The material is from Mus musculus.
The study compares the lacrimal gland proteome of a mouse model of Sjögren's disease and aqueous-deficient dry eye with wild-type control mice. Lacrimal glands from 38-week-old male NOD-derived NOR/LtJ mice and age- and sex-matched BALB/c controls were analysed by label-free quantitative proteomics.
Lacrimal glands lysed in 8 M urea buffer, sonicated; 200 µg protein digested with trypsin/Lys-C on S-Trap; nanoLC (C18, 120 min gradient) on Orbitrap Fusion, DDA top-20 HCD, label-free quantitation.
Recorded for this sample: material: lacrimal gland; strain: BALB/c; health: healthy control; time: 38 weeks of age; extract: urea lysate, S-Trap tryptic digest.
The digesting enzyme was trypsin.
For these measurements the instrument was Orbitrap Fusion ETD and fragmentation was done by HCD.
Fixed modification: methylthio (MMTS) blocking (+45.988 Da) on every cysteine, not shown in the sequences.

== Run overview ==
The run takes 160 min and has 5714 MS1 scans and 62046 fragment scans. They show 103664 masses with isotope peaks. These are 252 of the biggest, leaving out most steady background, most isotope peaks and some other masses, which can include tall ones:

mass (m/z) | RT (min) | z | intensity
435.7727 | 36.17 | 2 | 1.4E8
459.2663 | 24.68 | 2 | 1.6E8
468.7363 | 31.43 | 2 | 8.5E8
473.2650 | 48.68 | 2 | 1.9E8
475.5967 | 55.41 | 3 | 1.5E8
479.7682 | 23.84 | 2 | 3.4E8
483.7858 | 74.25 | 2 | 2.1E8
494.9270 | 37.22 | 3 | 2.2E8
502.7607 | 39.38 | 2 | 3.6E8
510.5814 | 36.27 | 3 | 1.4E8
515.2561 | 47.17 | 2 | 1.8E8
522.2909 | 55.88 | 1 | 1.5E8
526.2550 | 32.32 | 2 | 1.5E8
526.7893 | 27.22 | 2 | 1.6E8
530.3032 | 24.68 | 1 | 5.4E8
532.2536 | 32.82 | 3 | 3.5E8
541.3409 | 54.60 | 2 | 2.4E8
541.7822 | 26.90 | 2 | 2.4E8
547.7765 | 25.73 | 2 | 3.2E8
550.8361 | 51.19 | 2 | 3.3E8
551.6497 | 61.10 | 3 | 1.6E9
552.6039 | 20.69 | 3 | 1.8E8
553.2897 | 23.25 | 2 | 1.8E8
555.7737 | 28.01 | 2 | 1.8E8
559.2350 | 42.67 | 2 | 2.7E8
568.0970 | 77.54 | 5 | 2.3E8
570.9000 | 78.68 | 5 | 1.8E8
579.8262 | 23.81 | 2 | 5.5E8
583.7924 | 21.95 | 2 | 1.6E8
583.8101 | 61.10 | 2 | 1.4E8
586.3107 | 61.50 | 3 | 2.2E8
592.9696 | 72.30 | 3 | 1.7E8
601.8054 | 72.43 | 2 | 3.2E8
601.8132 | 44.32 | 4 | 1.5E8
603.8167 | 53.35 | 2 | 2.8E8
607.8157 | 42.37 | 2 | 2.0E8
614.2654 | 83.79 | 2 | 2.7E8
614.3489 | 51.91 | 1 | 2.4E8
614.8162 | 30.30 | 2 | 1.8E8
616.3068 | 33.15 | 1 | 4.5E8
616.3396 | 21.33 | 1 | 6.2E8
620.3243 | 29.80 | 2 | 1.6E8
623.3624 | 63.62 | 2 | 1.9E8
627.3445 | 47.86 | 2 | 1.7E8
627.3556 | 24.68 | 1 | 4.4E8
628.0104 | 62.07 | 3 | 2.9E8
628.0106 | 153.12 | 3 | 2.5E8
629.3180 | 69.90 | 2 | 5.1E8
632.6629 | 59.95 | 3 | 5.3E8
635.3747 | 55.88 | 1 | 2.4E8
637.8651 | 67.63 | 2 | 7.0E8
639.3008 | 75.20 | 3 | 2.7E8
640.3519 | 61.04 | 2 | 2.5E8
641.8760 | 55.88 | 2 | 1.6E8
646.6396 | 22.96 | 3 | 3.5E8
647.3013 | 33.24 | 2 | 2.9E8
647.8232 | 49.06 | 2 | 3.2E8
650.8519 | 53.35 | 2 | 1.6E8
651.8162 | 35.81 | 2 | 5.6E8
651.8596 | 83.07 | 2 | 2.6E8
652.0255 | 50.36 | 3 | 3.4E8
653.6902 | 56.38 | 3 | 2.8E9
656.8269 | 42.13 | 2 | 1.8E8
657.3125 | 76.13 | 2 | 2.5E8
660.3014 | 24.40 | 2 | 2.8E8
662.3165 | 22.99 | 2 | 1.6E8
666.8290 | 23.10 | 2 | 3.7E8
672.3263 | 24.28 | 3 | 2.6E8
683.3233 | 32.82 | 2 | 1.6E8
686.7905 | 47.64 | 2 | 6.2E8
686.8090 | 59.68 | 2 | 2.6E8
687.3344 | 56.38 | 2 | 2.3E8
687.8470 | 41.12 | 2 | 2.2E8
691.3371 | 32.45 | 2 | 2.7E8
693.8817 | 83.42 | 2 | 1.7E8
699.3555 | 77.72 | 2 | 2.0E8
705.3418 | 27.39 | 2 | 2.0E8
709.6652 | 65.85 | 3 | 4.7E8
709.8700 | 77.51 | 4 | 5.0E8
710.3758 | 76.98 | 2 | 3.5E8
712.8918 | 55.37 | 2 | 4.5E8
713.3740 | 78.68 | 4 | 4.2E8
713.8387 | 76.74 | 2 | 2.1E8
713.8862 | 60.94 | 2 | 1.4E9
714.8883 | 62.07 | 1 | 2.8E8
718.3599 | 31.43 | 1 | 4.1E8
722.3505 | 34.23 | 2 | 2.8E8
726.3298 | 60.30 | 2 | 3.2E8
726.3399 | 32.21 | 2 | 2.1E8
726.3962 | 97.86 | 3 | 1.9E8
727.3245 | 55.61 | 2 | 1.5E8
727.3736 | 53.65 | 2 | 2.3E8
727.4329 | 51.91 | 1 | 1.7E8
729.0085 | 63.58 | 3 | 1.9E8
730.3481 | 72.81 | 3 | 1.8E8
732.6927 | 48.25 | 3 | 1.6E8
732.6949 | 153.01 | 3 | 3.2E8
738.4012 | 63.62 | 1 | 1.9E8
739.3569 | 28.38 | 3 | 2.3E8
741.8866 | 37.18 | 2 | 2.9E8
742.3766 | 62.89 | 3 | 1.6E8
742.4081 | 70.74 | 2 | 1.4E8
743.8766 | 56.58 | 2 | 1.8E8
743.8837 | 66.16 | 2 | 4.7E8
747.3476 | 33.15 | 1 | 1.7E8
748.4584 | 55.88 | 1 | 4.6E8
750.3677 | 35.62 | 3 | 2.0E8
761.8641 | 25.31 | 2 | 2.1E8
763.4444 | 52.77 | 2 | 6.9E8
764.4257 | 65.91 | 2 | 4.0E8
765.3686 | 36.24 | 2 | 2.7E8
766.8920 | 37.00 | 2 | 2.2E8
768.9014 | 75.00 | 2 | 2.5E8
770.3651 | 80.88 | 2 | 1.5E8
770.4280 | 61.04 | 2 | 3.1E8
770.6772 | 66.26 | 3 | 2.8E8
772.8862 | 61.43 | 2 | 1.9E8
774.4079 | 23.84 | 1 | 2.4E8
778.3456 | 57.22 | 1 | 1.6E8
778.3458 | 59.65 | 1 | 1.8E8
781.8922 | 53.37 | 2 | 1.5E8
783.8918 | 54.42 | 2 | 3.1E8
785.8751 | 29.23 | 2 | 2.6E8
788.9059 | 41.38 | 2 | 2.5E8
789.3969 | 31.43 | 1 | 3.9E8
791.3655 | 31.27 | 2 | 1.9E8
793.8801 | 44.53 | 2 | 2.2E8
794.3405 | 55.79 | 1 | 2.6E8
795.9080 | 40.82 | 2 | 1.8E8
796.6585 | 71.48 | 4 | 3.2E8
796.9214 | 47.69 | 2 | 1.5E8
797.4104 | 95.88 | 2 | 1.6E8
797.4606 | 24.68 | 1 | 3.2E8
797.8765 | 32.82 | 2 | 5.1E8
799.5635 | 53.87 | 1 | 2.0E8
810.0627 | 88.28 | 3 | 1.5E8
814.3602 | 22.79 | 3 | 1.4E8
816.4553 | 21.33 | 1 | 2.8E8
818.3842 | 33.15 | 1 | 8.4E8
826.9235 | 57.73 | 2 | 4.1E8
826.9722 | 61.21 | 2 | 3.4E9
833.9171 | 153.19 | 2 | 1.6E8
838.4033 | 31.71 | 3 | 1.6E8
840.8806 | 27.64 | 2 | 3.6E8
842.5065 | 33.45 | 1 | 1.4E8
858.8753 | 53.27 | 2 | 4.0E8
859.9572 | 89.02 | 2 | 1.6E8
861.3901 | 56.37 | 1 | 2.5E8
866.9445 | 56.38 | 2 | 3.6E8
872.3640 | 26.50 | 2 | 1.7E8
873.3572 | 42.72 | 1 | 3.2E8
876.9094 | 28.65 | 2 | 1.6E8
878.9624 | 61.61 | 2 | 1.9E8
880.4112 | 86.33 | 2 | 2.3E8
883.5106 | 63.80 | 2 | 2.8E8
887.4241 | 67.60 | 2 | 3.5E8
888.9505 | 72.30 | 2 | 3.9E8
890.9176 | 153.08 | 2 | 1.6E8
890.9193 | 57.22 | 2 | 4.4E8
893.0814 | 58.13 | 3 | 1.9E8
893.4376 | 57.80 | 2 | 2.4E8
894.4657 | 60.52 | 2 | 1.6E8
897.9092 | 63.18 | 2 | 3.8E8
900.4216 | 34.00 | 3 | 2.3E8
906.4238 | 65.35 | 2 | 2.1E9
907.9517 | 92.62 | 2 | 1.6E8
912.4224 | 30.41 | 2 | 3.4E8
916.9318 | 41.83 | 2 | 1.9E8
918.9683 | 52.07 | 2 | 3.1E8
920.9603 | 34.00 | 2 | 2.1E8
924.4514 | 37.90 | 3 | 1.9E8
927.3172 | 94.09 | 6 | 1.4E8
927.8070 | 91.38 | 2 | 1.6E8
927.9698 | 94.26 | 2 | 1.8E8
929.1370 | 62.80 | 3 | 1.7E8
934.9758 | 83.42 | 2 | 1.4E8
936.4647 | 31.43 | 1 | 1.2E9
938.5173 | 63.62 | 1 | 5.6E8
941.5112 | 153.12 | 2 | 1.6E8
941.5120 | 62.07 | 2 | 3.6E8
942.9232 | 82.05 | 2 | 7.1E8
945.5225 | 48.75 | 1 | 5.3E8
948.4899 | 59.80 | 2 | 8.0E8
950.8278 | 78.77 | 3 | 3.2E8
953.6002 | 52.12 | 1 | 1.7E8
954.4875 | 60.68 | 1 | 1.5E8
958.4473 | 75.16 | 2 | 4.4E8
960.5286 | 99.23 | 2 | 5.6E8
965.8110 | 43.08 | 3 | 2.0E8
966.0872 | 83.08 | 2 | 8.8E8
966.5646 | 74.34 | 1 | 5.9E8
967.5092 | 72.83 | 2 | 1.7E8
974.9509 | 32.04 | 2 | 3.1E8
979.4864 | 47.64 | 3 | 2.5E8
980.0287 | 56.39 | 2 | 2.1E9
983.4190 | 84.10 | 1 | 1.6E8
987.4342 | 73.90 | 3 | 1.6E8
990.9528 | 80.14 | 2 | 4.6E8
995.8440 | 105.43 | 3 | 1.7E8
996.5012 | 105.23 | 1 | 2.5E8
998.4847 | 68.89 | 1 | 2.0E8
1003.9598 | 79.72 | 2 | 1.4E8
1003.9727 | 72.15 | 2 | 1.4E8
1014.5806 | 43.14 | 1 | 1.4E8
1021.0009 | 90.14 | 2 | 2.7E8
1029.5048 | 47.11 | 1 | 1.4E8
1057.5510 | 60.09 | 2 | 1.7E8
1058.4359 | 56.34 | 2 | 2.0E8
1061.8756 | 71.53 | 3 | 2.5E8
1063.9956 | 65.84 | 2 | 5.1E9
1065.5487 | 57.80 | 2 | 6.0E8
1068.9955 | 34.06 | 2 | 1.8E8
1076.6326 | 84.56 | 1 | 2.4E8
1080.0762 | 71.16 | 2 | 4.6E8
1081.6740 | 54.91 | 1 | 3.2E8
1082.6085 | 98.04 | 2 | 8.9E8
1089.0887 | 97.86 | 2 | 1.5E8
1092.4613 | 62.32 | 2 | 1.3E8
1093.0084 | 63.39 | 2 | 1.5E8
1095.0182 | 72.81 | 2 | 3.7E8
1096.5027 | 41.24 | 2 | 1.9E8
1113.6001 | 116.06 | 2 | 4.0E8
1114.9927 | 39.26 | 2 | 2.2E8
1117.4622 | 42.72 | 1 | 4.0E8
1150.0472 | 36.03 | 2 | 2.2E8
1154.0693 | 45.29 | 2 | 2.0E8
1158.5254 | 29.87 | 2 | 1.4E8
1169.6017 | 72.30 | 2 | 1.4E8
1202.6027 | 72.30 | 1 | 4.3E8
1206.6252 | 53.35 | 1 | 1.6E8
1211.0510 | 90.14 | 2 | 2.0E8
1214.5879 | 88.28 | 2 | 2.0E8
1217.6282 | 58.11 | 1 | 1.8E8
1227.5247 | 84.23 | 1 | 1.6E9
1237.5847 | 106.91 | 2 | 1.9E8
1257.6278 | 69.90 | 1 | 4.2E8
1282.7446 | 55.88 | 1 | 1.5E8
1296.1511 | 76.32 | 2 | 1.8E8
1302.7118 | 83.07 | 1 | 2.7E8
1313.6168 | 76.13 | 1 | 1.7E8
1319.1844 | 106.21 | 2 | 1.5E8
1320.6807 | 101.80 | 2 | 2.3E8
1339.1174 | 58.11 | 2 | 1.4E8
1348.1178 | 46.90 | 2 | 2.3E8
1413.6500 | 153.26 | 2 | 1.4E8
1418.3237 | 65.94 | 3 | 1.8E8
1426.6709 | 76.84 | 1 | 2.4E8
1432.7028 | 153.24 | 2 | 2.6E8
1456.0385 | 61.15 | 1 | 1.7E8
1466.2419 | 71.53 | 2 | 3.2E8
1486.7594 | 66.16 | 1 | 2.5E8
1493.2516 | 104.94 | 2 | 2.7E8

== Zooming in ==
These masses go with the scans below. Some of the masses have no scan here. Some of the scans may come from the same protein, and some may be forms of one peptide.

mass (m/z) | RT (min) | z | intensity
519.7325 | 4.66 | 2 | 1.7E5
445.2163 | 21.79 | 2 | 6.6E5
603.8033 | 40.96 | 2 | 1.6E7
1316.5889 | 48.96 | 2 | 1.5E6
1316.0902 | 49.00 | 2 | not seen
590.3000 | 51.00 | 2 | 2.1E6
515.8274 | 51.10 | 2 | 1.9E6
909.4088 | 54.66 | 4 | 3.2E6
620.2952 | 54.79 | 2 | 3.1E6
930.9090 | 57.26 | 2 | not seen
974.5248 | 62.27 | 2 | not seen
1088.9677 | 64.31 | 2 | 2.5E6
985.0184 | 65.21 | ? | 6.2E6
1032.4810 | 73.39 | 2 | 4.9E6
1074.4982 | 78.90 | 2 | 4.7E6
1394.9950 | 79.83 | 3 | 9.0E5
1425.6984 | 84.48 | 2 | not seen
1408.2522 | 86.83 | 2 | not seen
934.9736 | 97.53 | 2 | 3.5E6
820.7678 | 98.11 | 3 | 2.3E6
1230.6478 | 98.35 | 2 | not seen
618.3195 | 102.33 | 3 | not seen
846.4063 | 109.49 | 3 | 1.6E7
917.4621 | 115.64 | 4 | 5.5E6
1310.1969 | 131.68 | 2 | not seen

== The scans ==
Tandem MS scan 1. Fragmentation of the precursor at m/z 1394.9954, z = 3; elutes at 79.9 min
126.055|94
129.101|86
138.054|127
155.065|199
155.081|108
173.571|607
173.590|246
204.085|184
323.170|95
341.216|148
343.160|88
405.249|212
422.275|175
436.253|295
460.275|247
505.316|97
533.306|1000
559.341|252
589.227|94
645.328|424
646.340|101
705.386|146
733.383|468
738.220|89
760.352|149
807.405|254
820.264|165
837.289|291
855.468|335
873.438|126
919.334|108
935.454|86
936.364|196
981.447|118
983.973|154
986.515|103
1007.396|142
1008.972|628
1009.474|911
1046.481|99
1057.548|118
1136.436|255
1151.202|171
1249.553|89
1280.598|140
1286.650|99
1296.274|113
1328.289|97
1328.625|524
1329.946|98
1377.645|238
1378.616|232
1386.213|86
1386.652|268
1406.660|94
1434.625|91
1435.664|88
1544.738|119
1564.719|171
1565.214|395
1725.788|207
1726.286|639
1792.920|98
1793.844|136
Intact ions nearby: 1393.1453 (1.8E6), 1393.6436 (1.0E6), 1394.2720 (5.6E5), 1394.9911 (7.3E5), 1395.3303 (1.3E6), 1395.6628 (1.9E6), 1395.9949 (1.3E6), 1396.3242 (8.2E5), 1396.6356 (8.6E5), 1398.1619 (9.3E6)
Interpretation: EAPPPLQPPQPPSPTEDEKMPPYDEETQAIIDAAQEAR (confidence 90%)
Annotated peaks: 645.328 = y6, 323.170 = y6++, 760.352 = y7, 873.438 = y8, 986.515 = y9, 1057.548 = y10, 1286.650 = y12, 1544.738 = y14, 1008.972 = y18++, 1564.719 = y28++, 1725.788 = y31++, 1328.289 = y36+++, 733.383 = b7, 1009.474 = b19-H2O++, 705.386 = a7, 1565.214 = y28++ 13C, 1726.286 = y31++ 13C

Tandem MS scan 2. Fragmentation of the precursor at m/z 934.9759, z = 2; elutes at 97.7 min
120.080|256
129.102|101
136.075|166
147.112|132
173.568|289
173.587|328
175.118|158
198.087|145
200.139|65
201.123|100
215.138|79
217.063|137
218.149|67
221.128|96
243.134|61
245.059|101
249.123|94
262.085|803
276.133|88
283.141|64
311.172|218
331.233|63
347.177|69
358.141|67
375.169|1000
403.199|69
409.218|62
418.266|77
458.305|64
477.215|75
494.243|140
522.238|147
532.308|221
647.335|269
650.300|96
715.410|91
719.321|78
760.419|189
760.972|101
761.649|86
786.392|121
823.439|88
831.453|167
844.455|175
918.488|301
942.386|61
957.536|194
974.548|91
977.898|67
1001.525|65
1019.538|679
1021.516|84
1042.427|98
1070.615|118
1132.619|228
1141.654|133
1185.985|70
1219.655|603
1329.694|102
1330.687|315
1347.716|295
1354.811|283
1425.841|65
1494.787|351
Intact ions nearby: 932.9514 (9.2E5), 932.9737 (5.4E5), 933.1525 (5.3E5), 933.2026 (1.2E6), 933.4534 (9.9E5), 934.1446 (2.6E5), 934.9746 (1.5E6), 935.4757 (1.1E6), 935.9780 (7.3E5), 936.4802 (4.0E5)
Interpretation: M(ox)NLFQSITSALDNSLAK (confidence 99%)
Annotated peaks: 147.112 = y1, 218.149 = y2, 331.233 = y3, 418.266 = y4, 532.308 = y5, 647.335 = y6, 760.419 = y7, 831.453 = y8, 918.488 = y9, 1019.538 = y10, 1132.619 = y11, 1219.655 = y12, 1347.716 = y13, 1494.787 = y14, 262.085 = b2, 375.169 = b3, 522.238 = b4, 650.300 = b5, 129.102 = y1-H2O, 200.139 = y2-H2O, 201.123 = y2-NH3, 1001.525 = y10-H2O, 1329.694 = y13-H2O, 1330.687 = y13-NH3, 198.087 = b2-CH4SO, 245.059 = b2-NH3, 311.172 = b3-CH4SO, 358.141 = b3-NH3, 719.321 = b6-H2O, 347.177 = a3, 494.243 = a4, 215.138 = IT internal, 276.133 = FQ internal, 120.080 = imm F

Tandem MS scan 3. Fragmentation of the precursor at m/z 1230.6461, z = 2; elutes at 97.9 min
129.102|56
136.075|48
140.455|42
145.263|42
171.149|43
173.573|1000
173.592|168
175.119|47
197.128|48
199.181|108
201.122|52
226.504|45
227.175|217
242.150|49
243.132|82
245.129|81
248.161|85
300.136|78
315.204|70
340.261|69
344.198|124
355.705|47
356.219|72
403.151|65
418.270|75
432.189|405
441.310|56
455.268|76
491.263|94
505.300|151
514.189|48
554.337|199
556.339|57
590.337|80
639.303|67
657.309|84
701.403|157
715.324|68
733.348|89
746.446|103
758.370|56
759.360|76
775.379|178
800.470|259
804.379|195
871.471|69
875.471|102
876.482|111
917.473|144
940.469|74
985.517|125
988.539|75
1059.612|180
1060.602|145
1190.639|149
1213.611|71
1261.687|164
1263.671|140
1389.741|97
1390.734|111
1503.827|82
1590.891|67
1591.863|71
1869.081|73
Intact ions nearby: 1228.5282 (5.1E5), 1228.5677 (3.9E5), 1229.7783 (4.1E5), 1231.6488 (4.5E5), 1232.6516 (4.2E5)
Interpretation: LLLESGEESLQAMALEQISAVTK (confidence 99%)
Annotated peaks: 248.161 = y2, 418.270 = y4, 505.300 = y5, 746.446 = y7, 875.471 = y8, 1059.612 = y10, 1190.639 = y11, 1261.687 = y12, 1389.741 = y13, 227.175 = b2, 340.261 = b3, 556.339 = b5, 129.102 = y1-H2O, 940.469 = b9-H2O, 199.181 = a2, 356.219 = LLE internal, 403.151 = ESGE internal, 876.482 = y8 13C, 1390.734 = y13 13C

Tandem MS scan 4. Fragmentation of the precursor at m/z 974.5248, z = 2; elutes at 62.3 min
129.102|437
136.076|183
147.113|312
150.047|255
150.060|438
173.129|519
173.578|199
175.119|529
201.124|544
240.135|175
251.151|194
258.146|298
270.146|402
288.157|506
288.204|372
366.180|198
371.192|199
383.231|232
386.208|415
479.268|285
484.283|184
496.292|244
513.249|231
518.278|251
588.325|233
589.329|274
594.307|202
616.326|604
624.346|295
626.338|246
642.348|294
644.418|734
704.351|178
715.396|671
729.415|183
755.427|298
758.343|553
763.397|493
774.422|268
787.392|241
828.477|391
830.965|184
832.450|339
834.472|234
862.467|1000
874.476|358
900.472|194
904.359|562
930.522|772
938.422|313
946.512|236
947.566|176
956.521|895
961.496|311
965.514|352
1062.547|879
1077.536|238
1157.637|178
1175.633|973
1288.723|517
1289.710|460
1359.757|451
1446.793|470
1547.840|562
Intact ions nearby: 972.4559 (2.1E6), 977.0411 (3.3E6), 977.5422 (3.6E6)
Interpretation: SISLTSALLTEKDAELEK (confidence 99%)
Annotated peaks: 147.113 = y1, 518.278 = y4, 704.351 = y6, 832.450 = y7, 961.496 = y8, 1062.547 = y9, 1175.633 = y10, 588.325 = y10++, 1288.723 = y11, 1446.793 = y13, 1547.840 = y14, 774.422 = y14++, 830.965 = y15++, 874.476 = y16++, 201.124 = b2, 288.157 = b3, 589.329 = b6, 1359.757 = b13, 129.102 = y1-H2O, 258.146 = y2-H2O, 1157.637 = y10-H2O, 715.396 = y13-NH3++, 270.146 = b3-H2O, 383.231 = b4-H2O, 484.283 = b5-H2O, 642.348 = b7-H2O, 755.427 = b8-H2O, 173.129 = a2, 965.514 = parent-H2O++

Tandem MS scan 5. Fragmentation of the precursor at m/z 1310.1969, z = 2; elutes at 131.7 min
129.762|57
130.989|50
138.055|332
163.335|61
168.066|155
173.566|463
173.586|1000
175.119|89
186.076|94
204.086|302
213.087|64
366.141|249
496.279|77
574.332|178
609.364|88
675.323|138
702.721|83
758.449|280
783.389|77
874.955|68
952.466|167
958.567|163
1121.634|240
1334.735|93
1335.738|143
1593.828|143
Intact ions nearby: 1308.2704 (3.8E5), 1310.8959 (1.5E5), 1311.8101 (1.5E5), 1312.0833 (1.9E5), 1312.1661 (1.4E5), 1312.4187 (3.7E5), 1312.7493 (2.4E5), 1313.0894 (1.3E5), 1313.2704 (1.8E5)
Interpretation: ETILGLAESLEENVYSIALSLAQR (confidence 90%)
Annotated peaks: 175.119 = y1, 574.332 = y5, 758.449 = y7, 958.567 = y9, 1121.634 = y10, 1334.735 = y12, 213.087 = b2-H2O, 496.279 = b5-H2O, 609.364 = b6-H2O, 1335.738 = y12 13C

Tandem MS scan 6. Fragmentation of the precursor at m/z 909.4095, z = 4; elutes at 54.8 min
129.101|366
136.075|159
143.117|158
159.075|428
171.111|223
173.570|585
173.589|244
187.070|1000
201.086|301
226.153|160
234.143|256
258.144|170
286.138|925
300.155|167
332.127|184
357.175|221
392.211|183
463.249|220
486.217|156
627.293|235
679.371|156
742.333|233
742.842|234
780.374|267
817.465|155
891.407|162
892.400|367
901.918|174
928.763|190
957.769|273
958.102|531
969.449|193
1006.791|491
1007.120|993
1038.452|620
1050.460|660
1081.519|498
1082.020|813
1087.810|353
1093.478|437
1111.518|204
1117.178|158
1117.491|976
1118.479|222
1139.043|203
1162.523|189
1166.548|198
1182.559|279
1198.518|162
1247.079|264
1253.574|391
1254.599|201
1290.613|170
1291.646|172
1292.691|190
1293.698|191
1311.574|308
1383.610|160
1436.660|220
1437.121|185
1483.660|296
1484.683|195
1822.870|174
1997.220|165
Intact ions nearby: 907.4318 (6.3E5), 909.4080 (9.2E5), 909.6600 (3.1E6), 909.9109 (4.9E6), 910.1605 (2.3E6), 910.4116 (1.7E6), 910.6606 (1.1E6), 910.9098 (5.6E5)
Interpretation: GEVAEMFSYEESNPKDPAAVTESKEESTEASASK (confidence 90%)
Annotated peaks: 234.143 = y2, 392.211 = y4, 463.249 = y5, 780.374 = y8, 1038.452 = y10, 1166.548 = y11, 1253.574 = y12, 627.293 = y12++, 1483.660 = y14, 742.333 = y14++, 1081.519 = y21++, 928.763 = y26+++, 957.769 = y27+++, 1006.791 = y28+++, 1050.460 = y29+++, 1093.478 = y30+++, 187.070 = b2, 286.138 = b3, 357.175 = b4, 486.217 = b5, 129.101 = y1-H2O, 891.407 = y9-H2O, 1383.610 = y26-H2O++, 1118.479 = b21-NH3++, 159.075 = a2, 258.144 = a3, 143.117 = VA-CO internal, 171.111 = VA internal, 201.086 = AE internal, 226.153 = PK internal, 300.155 = EVA internal, 332.127 = AEM internal, 136.075 = imm Y, 742.842 = y14++ 13C, 958.102 = y27+++ 13C, 1007.120 = y28+++ 13C, 1082.020 = y21++ 13C

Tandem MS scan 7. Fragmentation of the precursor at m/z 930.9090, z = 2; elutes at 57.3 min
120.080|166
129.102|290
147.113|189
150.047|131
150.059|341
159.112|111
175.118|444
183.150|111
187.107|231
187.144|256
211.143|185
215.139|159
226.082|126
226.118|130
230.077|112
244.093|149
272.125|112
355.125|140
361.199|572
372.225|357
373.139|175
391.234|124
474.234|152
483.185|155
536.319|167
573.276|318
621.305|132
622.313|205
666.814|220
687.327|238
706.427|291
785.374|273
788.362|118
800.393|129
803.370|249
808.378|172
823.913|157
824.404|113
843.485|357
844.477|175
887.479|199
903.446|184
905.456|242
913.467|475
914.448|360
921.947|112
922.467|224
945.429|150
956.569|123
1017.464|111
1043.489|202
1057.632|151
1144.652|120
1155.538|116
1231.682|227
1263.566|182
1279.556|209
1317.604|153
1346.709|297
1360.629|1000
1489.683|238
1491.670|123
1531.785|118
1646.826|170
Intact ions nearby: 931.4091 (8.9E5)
Interpretation: QDEQPGYNELNPDWR (confidence 98%)
Annotated peaks: 175.118 = y1, 361.199 = y2, 573.276 = y4, 687.327 = y5, 800.393 = y6, 1043.489 = y8, 1263.566 = y10, 1360.629 = y11, 244.093 = b2, 373.139 = b3, 226.082 = b2-H2O, 355.125 = b3-H2O, 483.185 = b4-H2O

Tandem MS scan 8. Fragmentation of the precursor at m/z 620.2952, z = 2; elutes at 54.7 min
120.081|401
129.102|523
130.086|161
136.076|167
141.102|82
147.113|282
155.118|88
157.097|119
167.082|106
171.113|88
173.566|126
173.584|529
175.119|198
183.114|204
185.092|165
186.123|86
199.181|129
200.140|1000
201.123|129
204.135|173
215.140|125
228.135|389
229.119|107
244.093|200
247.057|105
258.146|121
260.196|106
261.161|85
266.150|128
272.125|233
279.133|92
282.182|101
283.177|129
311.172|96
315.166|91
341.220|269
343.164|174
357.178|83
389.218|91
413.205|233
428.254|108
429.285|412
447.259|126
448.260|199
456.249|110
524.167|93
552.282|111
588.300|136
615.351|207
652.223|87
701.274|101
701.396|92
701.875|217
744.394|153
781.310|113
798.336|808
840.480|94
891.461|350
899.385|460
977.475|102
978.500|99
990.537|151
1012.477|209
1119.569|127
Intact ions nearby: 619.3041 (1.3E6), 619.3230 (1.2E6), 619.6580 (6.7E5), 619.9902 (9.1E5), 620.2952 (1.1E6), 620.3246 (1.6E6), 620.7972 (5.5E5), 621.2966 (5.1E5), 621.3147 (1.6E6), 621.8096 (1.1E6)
Interpretation: NLLTPCYNQK (confidence 99%)
Annotated peaks: 147.113 = y1, 389.218 = y3, 552.282 = y4, 701.274 = y5, 798.336 = y6, 899.385 = y7, 1012.477 = y8, 228.135 = b2, 341.220 = b3, 129.102 = y1-H2O, 130.086 = y1-NH3, 258.146 = y2-NH3, 781.310 = y6-NH3, 200.140 = a2, 524.167 = PCYN internal, 652.223 = PCYNQ internal, 136.076 = imm Y
Probably mixed in: VGDAIPSVEVFEGEPGKK (3+), giving 157.097 = b2, 272.125 = b3, 343.164 = b4, 429.285 = y4, 456.249 = b5, 615.351 = y6, 744.394 = y7, 891.461 = y8, 990.537 = y9

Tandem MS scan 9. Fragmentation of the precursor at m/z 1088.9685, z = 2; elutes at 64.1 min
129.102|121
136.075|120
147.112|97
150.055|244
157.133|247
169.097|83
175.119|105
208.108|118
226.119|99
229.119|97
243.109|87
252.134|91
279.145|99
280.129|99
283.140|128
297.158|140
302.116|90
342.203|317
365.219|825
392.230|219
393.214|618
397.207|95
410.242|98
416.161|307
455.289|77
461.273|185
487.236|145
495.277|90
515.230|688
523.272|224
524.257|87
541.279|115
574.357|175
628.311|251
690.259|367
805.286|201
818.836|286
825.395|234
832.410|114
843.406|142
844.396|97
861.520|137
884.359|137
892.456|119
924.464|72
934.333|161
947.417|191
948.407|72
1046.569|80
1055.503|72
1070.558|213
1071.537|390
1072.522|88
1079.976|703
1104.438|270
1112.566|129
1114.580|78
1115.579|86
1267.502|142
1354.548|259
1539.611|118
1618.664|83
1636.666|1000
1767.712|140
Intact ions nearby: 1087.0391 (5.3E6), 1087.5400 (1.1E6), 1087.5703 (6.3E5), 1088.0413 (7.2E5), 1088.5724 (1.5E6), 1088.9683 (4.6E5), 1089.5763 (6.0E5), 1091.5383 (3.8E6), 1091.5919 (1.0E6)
Interpretation: QPAIMPGQSYGLEDGSCSYK (confidence 99%)
Annotated peaks: 147.112 = y1, 397.207 = y3, 690.259 = y6, 805.286 = y7, 934.333 = y8, 1104.438 = y10, 1267.502 = y11, 1354.548 = y12, 1539.611 = y14, 1636.666 = y15, 818.836 = y15++, 1767.712 = y16, 884.359 = y16++, 226.119 = b2, 297.158 = b3, 410.242 = b4, 541.279 = b5, 129.102 = y1-H2O, 1618.664 = y15-H2O, 208.108 = b2-H2O, 279.145 = b3-H2O, 280.129 = b3-NH3, 392.230 = b4-H2O, 393.214 = b4-NH3, 523.272 = b5-H2O, 524.257 = b5-NH3, 1055.503 = b10-H2O, 1079.976 = parent-H2O++, 169.097 = PA internal, 283.140 = PGQ internal, 136.075 = imm Y

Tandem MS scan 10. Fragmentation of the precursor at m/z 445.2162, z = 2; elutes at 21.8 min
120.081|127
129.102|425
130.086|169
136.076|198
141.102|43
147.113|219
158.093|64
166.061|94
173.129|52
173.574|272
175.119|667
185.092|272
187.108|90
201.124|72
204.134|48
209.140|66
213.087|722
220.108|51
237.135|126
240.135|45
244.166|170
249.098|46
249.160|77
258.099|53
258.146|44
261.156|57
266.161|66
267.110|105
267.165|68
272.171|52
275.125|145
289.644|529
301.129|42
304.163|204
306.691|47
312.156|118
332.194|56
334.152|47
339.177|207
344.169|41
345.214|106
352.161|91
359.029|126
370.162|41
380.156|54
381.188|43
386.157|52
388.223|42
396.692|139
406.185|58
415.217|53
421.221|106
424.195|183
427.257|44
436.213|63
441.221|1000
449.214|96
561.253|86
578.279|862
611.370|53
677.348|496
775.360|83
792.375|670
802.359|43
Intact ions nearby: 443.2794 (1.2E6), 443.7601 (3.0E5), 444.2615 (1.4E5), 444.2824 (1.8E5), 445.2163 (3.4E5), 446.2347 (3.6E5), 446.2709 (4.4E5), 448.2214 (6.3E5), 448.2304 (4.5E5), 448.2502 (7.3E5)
Interpretation: PDVHHER (confidence 99%)
Annotated peaks: 175.119 = y1, 304.163 = y2, 441.221 = y3, 578.279 = y4, 289.644 = y4++, 677.348 = y5, 339.177 = y5++, 792.375 = y6, 396.692 = y6++, 213.087 = b2, 312.156 = b3, 449.214 = b4, 158.093 = y1-NH3, 424.195 = y3-NH3, 561.253 = y4-NH3, 185.092 = a2, 421.221 = a4, 436.213 = parent-H2O++, 209.140 = VH-CO internal, 237.135 = VH internal, 249.098 = HE-H2O internal, 267.110 = HE internal, 275.125 = HH internal, 352.161 = DVH internal

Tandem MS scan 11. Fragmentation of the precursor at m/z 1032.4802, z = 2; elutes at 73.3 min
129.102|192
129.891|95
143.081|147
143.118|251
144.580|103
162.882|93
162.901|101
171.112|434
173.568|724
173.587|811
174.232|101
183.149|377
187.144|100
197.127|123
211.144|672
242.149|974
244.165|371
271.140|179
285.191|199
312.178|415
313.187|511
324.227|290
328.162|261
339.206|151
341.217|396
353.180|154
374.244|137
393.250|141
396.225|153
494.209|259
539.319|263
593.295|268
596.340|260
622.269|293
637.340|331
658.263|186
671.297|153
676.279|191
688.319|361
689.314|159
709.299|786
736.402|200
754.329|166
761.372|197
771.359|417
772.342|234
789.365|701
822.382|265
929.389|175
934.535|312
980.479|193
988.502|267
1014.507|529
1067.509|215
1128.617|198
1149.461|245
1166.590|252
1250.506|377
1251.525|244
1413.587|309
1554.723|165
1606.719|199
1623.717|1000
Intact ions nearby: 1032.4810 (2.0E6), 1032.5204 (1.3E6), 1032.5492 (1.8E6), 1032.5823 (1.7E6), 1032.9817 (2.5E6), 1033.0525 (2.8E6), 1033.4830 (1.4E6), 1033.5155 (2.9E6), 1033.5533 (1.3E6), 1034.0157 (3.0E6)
Interpretation: GIAAQPLYTGYCNYENKI (confidence 99%)
Annotated peaks: 374.244 = y3, 929.389 = y7, 1149.461 = y9, 1250.506 = y10, 1413.587 = y11, 1623.717 = y13, 171.112 = b2, 242.149 = b3, 313.187 = b4, 1606.719 = y13-NH3, 143.118 = a2, 285.191 = a4, 271.140 = AAQ internal

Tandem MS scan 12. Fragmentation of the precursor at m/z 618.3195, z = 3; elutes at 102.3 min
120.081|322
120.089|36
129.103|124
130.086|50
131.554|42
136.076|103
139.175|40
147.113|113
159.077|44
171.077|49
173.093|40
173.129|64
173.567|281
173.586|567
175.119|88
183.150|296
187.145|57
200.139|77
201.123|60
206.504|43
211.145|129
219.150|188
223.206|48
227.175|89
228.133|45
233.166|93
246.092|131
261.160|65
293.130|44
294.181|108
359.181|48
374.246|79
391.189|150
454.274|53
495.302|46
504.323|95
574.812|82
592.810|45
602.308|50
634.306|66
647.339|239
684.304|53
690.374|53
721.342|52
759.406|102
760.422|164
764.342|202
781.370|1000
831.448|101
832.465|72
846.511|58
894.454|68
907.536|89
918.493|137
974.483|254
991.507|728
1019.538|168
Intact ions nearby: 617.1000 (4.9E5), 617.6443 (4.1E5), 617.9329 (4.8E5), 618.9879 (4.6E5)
Compared with scan 2, this peptide measures about 16.00 Da lighter. Recurring here: that scan's y1, y6, y7, y8, y9 and y10. Shifted by that mass: that scan's b2 to 246.092, b5 to 634.306.
Interpretation: MNLFQSITSALDNSLAK (confidence 99%)
Annotated peaks: 147.113 = y1, 647.339 = y6, 760.422 = y7, 831.448 = y8, 918.493 = y9, 1019.538 = y10, 246.092 = b2, 359.181 = b3, 634.306 = b5, 721.342 = b6, 129.103 = y1-H2O, 130.086 = y1-NH3, 200.139 = y2-H2O, 201.123 = y2-NH3, 120.081 = imm F

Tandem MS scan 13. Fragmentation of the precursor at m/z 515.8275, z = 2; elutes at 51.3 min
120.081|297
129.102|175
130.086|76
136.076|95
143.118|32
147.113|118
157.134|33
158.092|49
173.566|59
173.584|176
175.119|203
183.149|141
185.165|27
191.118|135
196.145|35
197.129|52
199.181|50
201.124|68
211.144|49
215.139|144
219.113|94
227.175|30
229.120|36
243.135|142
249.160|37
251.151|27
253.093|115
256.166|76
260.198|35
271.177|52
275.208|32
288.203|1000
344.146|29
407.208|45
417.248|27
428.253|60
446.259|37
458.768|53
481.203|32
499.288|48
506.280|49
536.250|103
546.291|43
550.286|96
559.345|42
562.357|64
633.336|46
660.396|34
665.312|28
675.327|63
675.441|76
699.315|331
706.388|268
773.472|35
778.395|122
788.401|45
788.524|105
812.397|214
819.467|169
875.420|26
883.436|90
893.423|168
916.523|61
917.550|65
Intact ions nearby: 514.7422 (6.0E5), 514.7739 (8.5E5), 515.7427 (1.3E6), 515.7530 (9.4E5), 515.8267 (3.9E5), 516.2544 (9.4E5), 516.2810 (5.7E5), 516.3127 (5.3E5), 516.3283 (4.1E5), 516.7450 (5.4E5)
Interpretation: LEIISSLKK (confidence 90%)
Annotated peaks: 147.113 = y1, 275.208 = y2, 562.357 = y5, 675.441 = y6, 788.524 = y7, 243.135 = b2, 129.102 = y1-H2O, 130.086 = y1-NH3, 215.139 = a2

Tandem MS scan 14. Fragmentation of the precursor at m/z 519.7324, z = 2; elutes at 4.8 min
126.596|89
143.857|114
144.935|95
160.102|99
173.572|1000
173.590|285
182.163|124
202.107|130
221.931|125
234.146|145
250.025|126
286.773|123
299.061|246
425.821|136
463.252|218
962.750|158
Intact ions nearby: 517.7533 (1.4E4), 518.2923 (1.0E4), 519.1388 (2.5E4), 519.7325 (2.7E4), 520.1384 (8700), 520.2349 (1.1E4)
Interpretation: EESTEASASK (confidence 60%)
Annotated peaks: 234.146 = y2, 463.252 = y5

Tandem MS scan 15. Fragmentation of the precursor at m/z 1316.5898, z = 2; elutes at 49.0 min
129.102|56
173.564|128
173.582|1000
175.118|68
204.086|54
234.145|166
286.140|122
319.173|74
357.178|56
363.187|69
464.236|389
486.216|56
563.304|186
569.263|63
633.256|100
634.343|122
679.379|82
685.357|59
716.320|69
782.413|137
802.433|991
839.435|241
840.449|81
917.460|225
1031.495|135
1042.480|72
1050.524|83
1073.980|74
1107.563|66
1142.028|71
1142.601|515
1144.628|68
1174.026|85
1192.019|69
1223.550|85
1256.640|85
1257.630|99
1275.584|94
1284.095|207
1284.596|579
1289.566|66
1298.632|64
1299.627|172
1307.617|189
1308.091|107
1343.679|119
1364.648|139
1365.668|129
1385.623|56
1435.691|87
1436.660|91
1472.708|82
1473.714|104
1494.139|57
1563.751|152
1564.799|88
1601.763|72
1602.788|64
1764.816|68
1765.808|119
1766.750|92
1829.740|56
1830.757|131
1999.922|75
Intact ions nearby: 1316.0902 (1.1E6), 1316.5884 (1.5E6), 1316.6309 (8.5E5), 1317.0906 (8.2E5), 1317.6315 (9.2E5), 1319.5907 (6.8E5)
Interpretation: GEVAEM(ox)FSYEESNPKDPAAVTESK isolated at M+1 (confidence 85%); alternatively GEVAEM(ox)FSYEESN(deam)PKDPAAVTESK (confidence 15%)
The 1 Da shift has two readings: isotope or deamidation.
Annotated peaks, assuming the first: 234.145 = y2, 363.187 = y3, 464.236 = y4, 563.304 = y5, 634.343 = y6, 802.433 = y8, 917.460 = y9, 1142.601 = y11, 1256.640 = y12, 1343.679 = y13, 1472.708 = y14, 1601.763 = y15, 1764.816 = y16, 286.140 = b3, 357.178 = b4, 486.216 = b5, 633.256 = b6, 1829.740 = b16, 129.102 = y1-H2O, 716.320 = b7-CH4SO, 1284.095 = parent-CH4SO++, 1284.596 = parent-CH4SO++ 13C, 1473.714 = y14 13C, 1765.808 = y16 13C, 1830.757 = b16 13C

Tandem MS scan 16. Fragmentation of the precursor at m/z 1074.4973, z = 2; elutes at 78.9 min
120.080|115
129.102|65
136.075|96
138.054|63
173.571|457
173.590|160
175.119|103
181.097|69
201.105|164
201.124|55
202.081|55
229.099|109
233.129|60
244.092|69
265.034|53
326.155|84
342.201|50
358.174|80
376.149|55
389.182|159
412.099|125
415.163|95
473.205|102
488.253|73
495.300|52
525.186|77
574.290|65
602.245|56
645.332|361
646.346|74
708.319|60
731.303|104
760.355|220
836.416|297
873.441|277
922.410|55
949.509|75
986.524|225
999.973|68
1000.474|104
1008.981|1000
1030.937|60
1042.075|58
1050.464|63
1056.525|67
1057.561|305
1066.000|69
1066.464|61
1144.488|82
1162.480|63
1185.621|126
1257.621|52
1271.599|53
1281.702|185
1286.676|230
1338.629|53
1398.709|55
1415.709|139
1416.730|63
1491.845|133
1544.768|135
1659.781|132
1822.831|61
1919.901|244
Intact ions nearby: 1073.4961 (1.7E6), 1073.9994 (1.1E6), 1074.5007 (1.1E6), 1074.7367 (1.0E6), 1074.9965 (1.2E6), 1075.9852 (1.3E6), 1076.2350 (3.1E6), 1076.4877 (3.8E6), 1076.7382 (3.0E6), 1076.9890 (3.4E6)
Against scan 1, the neutral mass is about 2034.98 Da lighter. The peaks in common include that scan's y6, y7, y8, y9, y10, y12, y14 and y18++.
Interpretation: MPPYDEETQAIIDAAQEAR (confidence 99%)
Annotated peaks: 175.119 = y1, 574.290 = y5, 645.332 = y6, 760.355 = y7, 873.441 = y8, 986.524 = y9, 1057.561 = y10, 1185.621 = y11, 1286.676 = y12, 1415.709 = y13, 1544.768 = y14, 1659.781 = y15, 1822.831 = y16, 1919.901 = y17, 1008.981 = y18++, 229.099 = b2, 326.155 = b3, 1162.480 = b10, 358.174 = y3-NH3, 999.973 = y18-H2O++, 1000.474 = y18-NH3++, 201.105 = a2, 1066.000 = parent-NH3++, 342.201 = IID internal, 376.149 = PYD internal, 473.205 = PPYD internal, 602.245 = PPYDE internal, 136.075 = imm Y

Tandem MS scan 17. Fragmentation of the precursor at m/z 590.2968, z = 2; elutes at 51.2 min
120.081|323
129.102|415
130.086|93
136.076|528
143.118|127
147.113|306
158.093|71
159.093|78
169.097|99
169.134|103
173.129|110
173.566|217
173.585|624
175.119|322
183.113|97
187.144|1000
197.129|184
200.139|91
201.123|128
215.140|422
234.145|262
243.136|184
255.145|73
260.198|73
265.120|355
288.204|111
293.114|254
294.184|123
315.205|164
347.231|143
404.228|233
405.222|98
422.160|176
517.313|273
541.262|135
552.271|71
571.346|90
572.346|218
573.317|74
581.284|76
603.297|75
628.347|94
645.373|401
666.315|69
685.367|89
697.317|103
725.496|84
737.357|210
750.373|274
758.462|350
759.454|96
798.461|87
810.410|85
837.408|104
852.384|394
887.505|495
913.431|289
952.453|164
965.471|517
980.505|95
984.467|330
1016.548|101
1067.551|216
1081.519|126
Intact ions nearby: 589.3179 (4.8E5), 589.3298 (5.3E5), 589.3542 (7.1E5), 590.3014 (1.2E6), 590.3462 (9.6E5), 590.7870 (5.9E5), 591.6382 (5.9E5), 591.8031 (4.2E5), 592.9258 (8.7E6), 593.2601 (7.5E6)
Interpretation: TLLDANEEFK (confidence 99%)
Annotated peaks: 147.113 = y1, 294.184 = y2, 552.271 = y4, 666.315 = y5, 737.357 = y6, 852.384 = y7, 965.471 = y8, 215.140 = b2, 628.347 = b6, 129.102 = y1-H2O, 130.086 = y1-NH3, 405.222 = y3-H2O, 197.129 = b2-H2O, 187.144 = a2, 581.284 = parent-H2O++, 120.081 = imm F
Probably mixed in: YEELQITAGR (2+), giving 175.119 = y1, 293.114 = b2, 404.228 = y4, 422.160 = b3, 517.313 = y5, 645.373 = y6, 758.462 = y7, 887.505 = y8, 1016.548 = y9

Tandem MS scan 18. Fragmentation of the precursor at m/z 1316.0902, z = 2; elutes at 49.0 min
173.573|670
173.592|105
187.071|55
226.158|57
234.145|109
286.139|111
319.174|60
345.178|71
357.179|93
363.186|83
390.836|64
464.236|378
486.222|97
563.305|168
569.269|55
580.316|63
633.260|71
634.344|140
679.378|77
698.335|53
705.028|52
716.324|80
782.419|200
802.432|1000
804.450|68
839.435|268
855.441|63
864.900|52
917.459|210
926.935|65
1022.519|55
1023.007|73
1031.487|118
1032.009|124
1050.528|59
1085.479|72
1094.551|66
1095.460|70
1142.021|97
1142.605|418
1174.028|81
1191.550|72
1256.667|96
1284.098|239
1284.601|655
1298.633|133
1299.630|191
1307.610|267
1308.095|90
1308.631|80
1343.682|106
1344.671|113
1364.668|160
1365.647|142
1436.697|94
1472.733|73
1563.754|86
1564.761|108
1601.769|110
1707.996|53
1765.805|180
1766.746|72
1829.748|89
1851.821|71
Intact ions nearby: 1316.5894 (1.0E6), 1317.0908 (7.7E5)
Compared with scan 6, this peptide measures about 1003.44 Da lighter. Shared peaks include that scan's b2, b3, b4, b5 and y2.
Interpretation: GEVAEM(ox)FSYEESNPKDPAAVTESK (confidence 99%)
Annotated peaks: 234.145 = y2, 363.186 = y3, 464.236 = y4, 563.305 = y5, 634.344 = y6, 802.432 = y8, 917.459 = y9, 1142.605 = y11, 1256.667 = y12, 1343.682 = y13, 1472.733 = y14, 1601.769 = y15, 187.071 = b2, 286.139 = b3, 357.179 = b4, 486.222 = b5, 633.260 = b6, 1829.748 = b16, 345.178 = y3-H2O, 716.324 = b7-CH4SO, 1095.460 = b10-CH4SO, 1284.098 = parent-CH4SO++, 1284.601 = parent-CH4SO++ 13C

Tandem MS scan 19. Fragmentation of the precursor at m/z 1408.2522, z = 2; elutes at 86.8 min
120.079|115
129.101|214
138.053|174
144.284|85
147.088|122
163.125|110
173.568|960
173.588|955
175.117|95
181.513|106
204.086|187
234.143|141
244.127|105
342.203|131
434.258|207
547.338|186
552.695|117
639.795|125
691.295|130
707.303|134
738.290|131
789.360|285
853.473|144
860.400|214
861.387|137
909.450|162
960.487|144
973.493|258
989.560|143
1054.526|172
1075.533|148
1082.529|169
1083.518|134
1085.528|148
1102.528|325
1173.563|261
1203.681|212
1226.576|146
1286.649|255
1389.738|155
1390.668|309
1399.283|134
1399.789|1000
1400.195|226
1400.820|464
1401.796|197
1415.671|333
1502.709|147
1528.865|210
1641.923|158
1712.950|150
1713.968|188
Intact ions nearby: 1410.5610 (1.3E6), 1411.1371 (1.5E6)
Interpretation: LTDKSEDALEALEPVLTSQNILSISK isolated at M+1 (confidence 90%)
Annotated peaks: 234.143 = y2, 434.258 = y4, 547.338 = y5, 989.560 = y9, 1203.681 = y11, 1399.789 = y13, 1528.865 = y14, 1641.923 = y15, 1712.950 = y16, 789.360 = b7, 860.400 = b8, 973.493 = b9, 1102.528 = b10, 1173.563 = b11, 1286.649 = b12, 1415.671 = b13, 129.101 = y1-H2O, 1713.968 = y16 13C

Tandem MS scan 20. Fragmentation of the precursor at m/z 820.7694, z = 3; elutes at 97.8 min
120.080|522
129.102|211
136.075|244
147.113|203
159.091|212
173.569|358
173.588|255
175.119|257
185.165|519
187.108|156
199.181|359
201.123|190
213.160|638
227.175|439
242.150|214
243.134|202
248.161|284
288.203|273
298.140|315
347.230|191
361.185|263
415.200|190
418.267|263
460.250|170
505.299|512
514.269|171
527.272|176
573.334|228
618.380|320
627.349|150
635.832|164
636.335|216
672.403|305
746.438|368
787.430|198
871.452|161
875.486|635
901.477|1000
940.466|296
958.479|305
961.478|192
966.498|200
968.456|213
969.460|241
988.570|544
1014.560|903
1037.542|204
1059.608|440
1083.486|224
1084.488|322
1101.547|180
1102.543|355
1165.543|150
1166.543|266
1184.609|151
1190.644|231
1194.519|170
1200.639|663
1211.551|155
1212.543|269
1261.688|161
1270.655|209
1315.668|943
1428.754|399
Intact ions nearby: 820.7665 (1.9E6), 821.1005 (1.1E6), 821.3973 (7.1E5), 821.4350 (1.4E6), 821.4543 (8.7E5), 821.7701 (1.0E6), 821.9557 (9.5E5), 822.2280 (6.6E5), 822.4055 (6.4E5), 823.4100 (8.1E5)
Same neutral mass as scan 3, at another charge and at about the same time. The peaks in common include that scan's y2, y4, y5, y7, y8, y10, y11 and y12.
Interpretation: LLLESGEESLQAMALEQISAVTK (confidence 99%)
Annotated peaks: 147.113 = y1, 248.161 = y2, 347.230 = y3, 418.267 = y4, 505.299 = y5, 618.380 = y6, 746.438 = y7, 875.486 = y8, 988.570 = y9, 1059.608 = y10, 1190.644 = y11, 1261.688 = y12, 227.175 = b2, 871.452 = b8, 958.479 = b9, 1270.655 = b12, 129.102 = y1-H2O, 201.123 = y4-NH3++, 940.466 = b9-H2O, 199.181 = a2

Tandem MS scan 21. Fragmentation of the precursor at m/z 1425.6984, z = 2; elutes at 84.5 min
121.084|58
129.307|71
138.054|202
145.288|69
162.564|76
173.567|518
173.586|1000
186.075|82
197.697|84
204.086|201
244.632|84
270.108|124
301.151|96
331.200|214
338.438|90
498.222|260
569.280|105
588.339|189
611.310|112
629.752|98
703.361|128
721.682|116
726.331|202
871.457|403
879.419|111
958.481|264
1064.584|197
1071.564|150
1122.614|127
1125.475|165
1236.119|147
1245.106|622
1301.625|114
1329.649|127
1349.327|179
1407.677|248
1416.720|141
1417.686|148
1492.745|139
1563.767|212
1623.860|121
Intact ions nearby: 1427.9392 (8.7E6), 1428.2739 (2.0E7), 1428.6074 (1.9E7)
Interpretation: FTLPGDIDIDSIAYEELSPADKEPSK (confidence 90%)
Annotated peaks: 331.200 = y3, 588.339 = y5, 703.361 = y6, 871.457 = y8, 958.481 = y9, 1071.564 = y10, 1329.649 = y12, 1492.745 = y13, 1563.767 = y14, 1245.106 = y23++, 1301.625 = y24++, 1236.119 = y23-H2O++, 1416.720 = parent-H2O++, 270.108 = PGD internal, 498.222 = PGDID internal, 611.310 = PGDIDI internal

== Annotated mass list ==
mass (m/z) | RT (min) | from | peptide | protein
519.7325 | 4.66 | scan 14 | EESTEASASK (uncertain) | Hm13, if the peptide is right
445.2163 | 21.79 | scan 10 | PDVHHER | Slc30a7
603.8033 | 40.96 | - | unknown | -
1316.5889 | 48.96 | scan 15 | GEVAEM(ox)FSYEESNPKDPAAVTESK isolated at M+1 | a variant or close relative of Hm13
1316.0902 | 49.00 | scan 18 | GEVAEM(ox)FSYEESNPKDPAAVTESK | a variant or close relative of Hm13
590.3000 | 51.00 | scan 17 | TLLDANEEFK | Bnip1
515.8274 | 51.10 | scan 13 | LEIISSLKK | Hexb
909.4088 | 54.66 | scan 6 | GEVAEMFSYEESNPKDPAAVTESKEESTEASASK | a variant or close relative of Hm13
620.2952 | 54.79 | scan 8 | NLLTPCYNQK | Hexb
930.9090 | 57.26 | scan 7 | QDEQPGYNELNPDWR | Nbas
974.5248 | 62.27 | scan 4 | SISLTSALLTEKDAELEK | Clip1
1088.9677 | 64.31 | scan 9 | QPAIMPGQSYGLEDGSCSYK | Hnrnpl
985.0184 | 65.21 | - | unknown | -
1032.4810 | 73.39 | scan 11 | GIAAQPLYTGYCNYENKI | Hexb
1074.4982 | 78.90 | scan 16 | MPPYDEETQAIIDAAQEAR | Prkcsh
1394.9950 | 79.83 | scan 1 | EAPPPLQPPQPPSPTEDEKMPPYDEETQAIIDAAQEAR | Prkcsh
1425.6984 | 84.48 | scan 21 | FTLPGDIDIDSIAYEELSPADKEPSK | Nbas
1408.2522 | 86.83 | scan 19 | LTDKSEDALEALEPVLTSQNILSISK isolated at M+1 | Nbas
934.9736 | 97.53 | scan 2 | M(ox)NLFQSITSALDNSLAK | Bckdhb
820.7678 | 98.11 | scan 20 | LLLESGEESLQAMALEQISAVTK | Nbas
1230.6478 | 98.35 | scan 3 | LLLESGEESLQAMALEQISAVTK | Nbas
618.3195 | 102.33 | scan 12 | MNLFQSITSALDNSLAK | Bckdhb
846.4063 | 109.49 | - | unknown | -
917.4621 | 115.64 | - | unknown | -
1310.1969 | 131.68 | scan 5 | ETILGLAESLEENVYSIALSLAQR | Nbas

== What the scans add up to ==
- Scans 1 and 16: 2 peptides of Glucosidase 2 subunit beta (Prkcsh, O08795). These scans cover residues 330-367 of its 521 residues.
- Scans 3, 5, 7, 19, 20 and 21: 5 peptides of Neuroblastoma amplified sequence (Nbas, E9Q411). These scans cover residues 357-371, 626-651, 1654-1677, 1788-1813 and 2243-2265 of its 2356 residues.
- Scans 6, 15 and 18: 2 peptides of Signal peptide peptidase (Hm13, Q9D8V0) or of its close relatives. Scan 14 may belong here too.
- Scans 8, 11 and 13: 3 peptides of Beta-hexosaminidase subunit beta (Hexb, P20060). These scans cover residues 283-292, 371-379 and 519-536 of its 536 residues.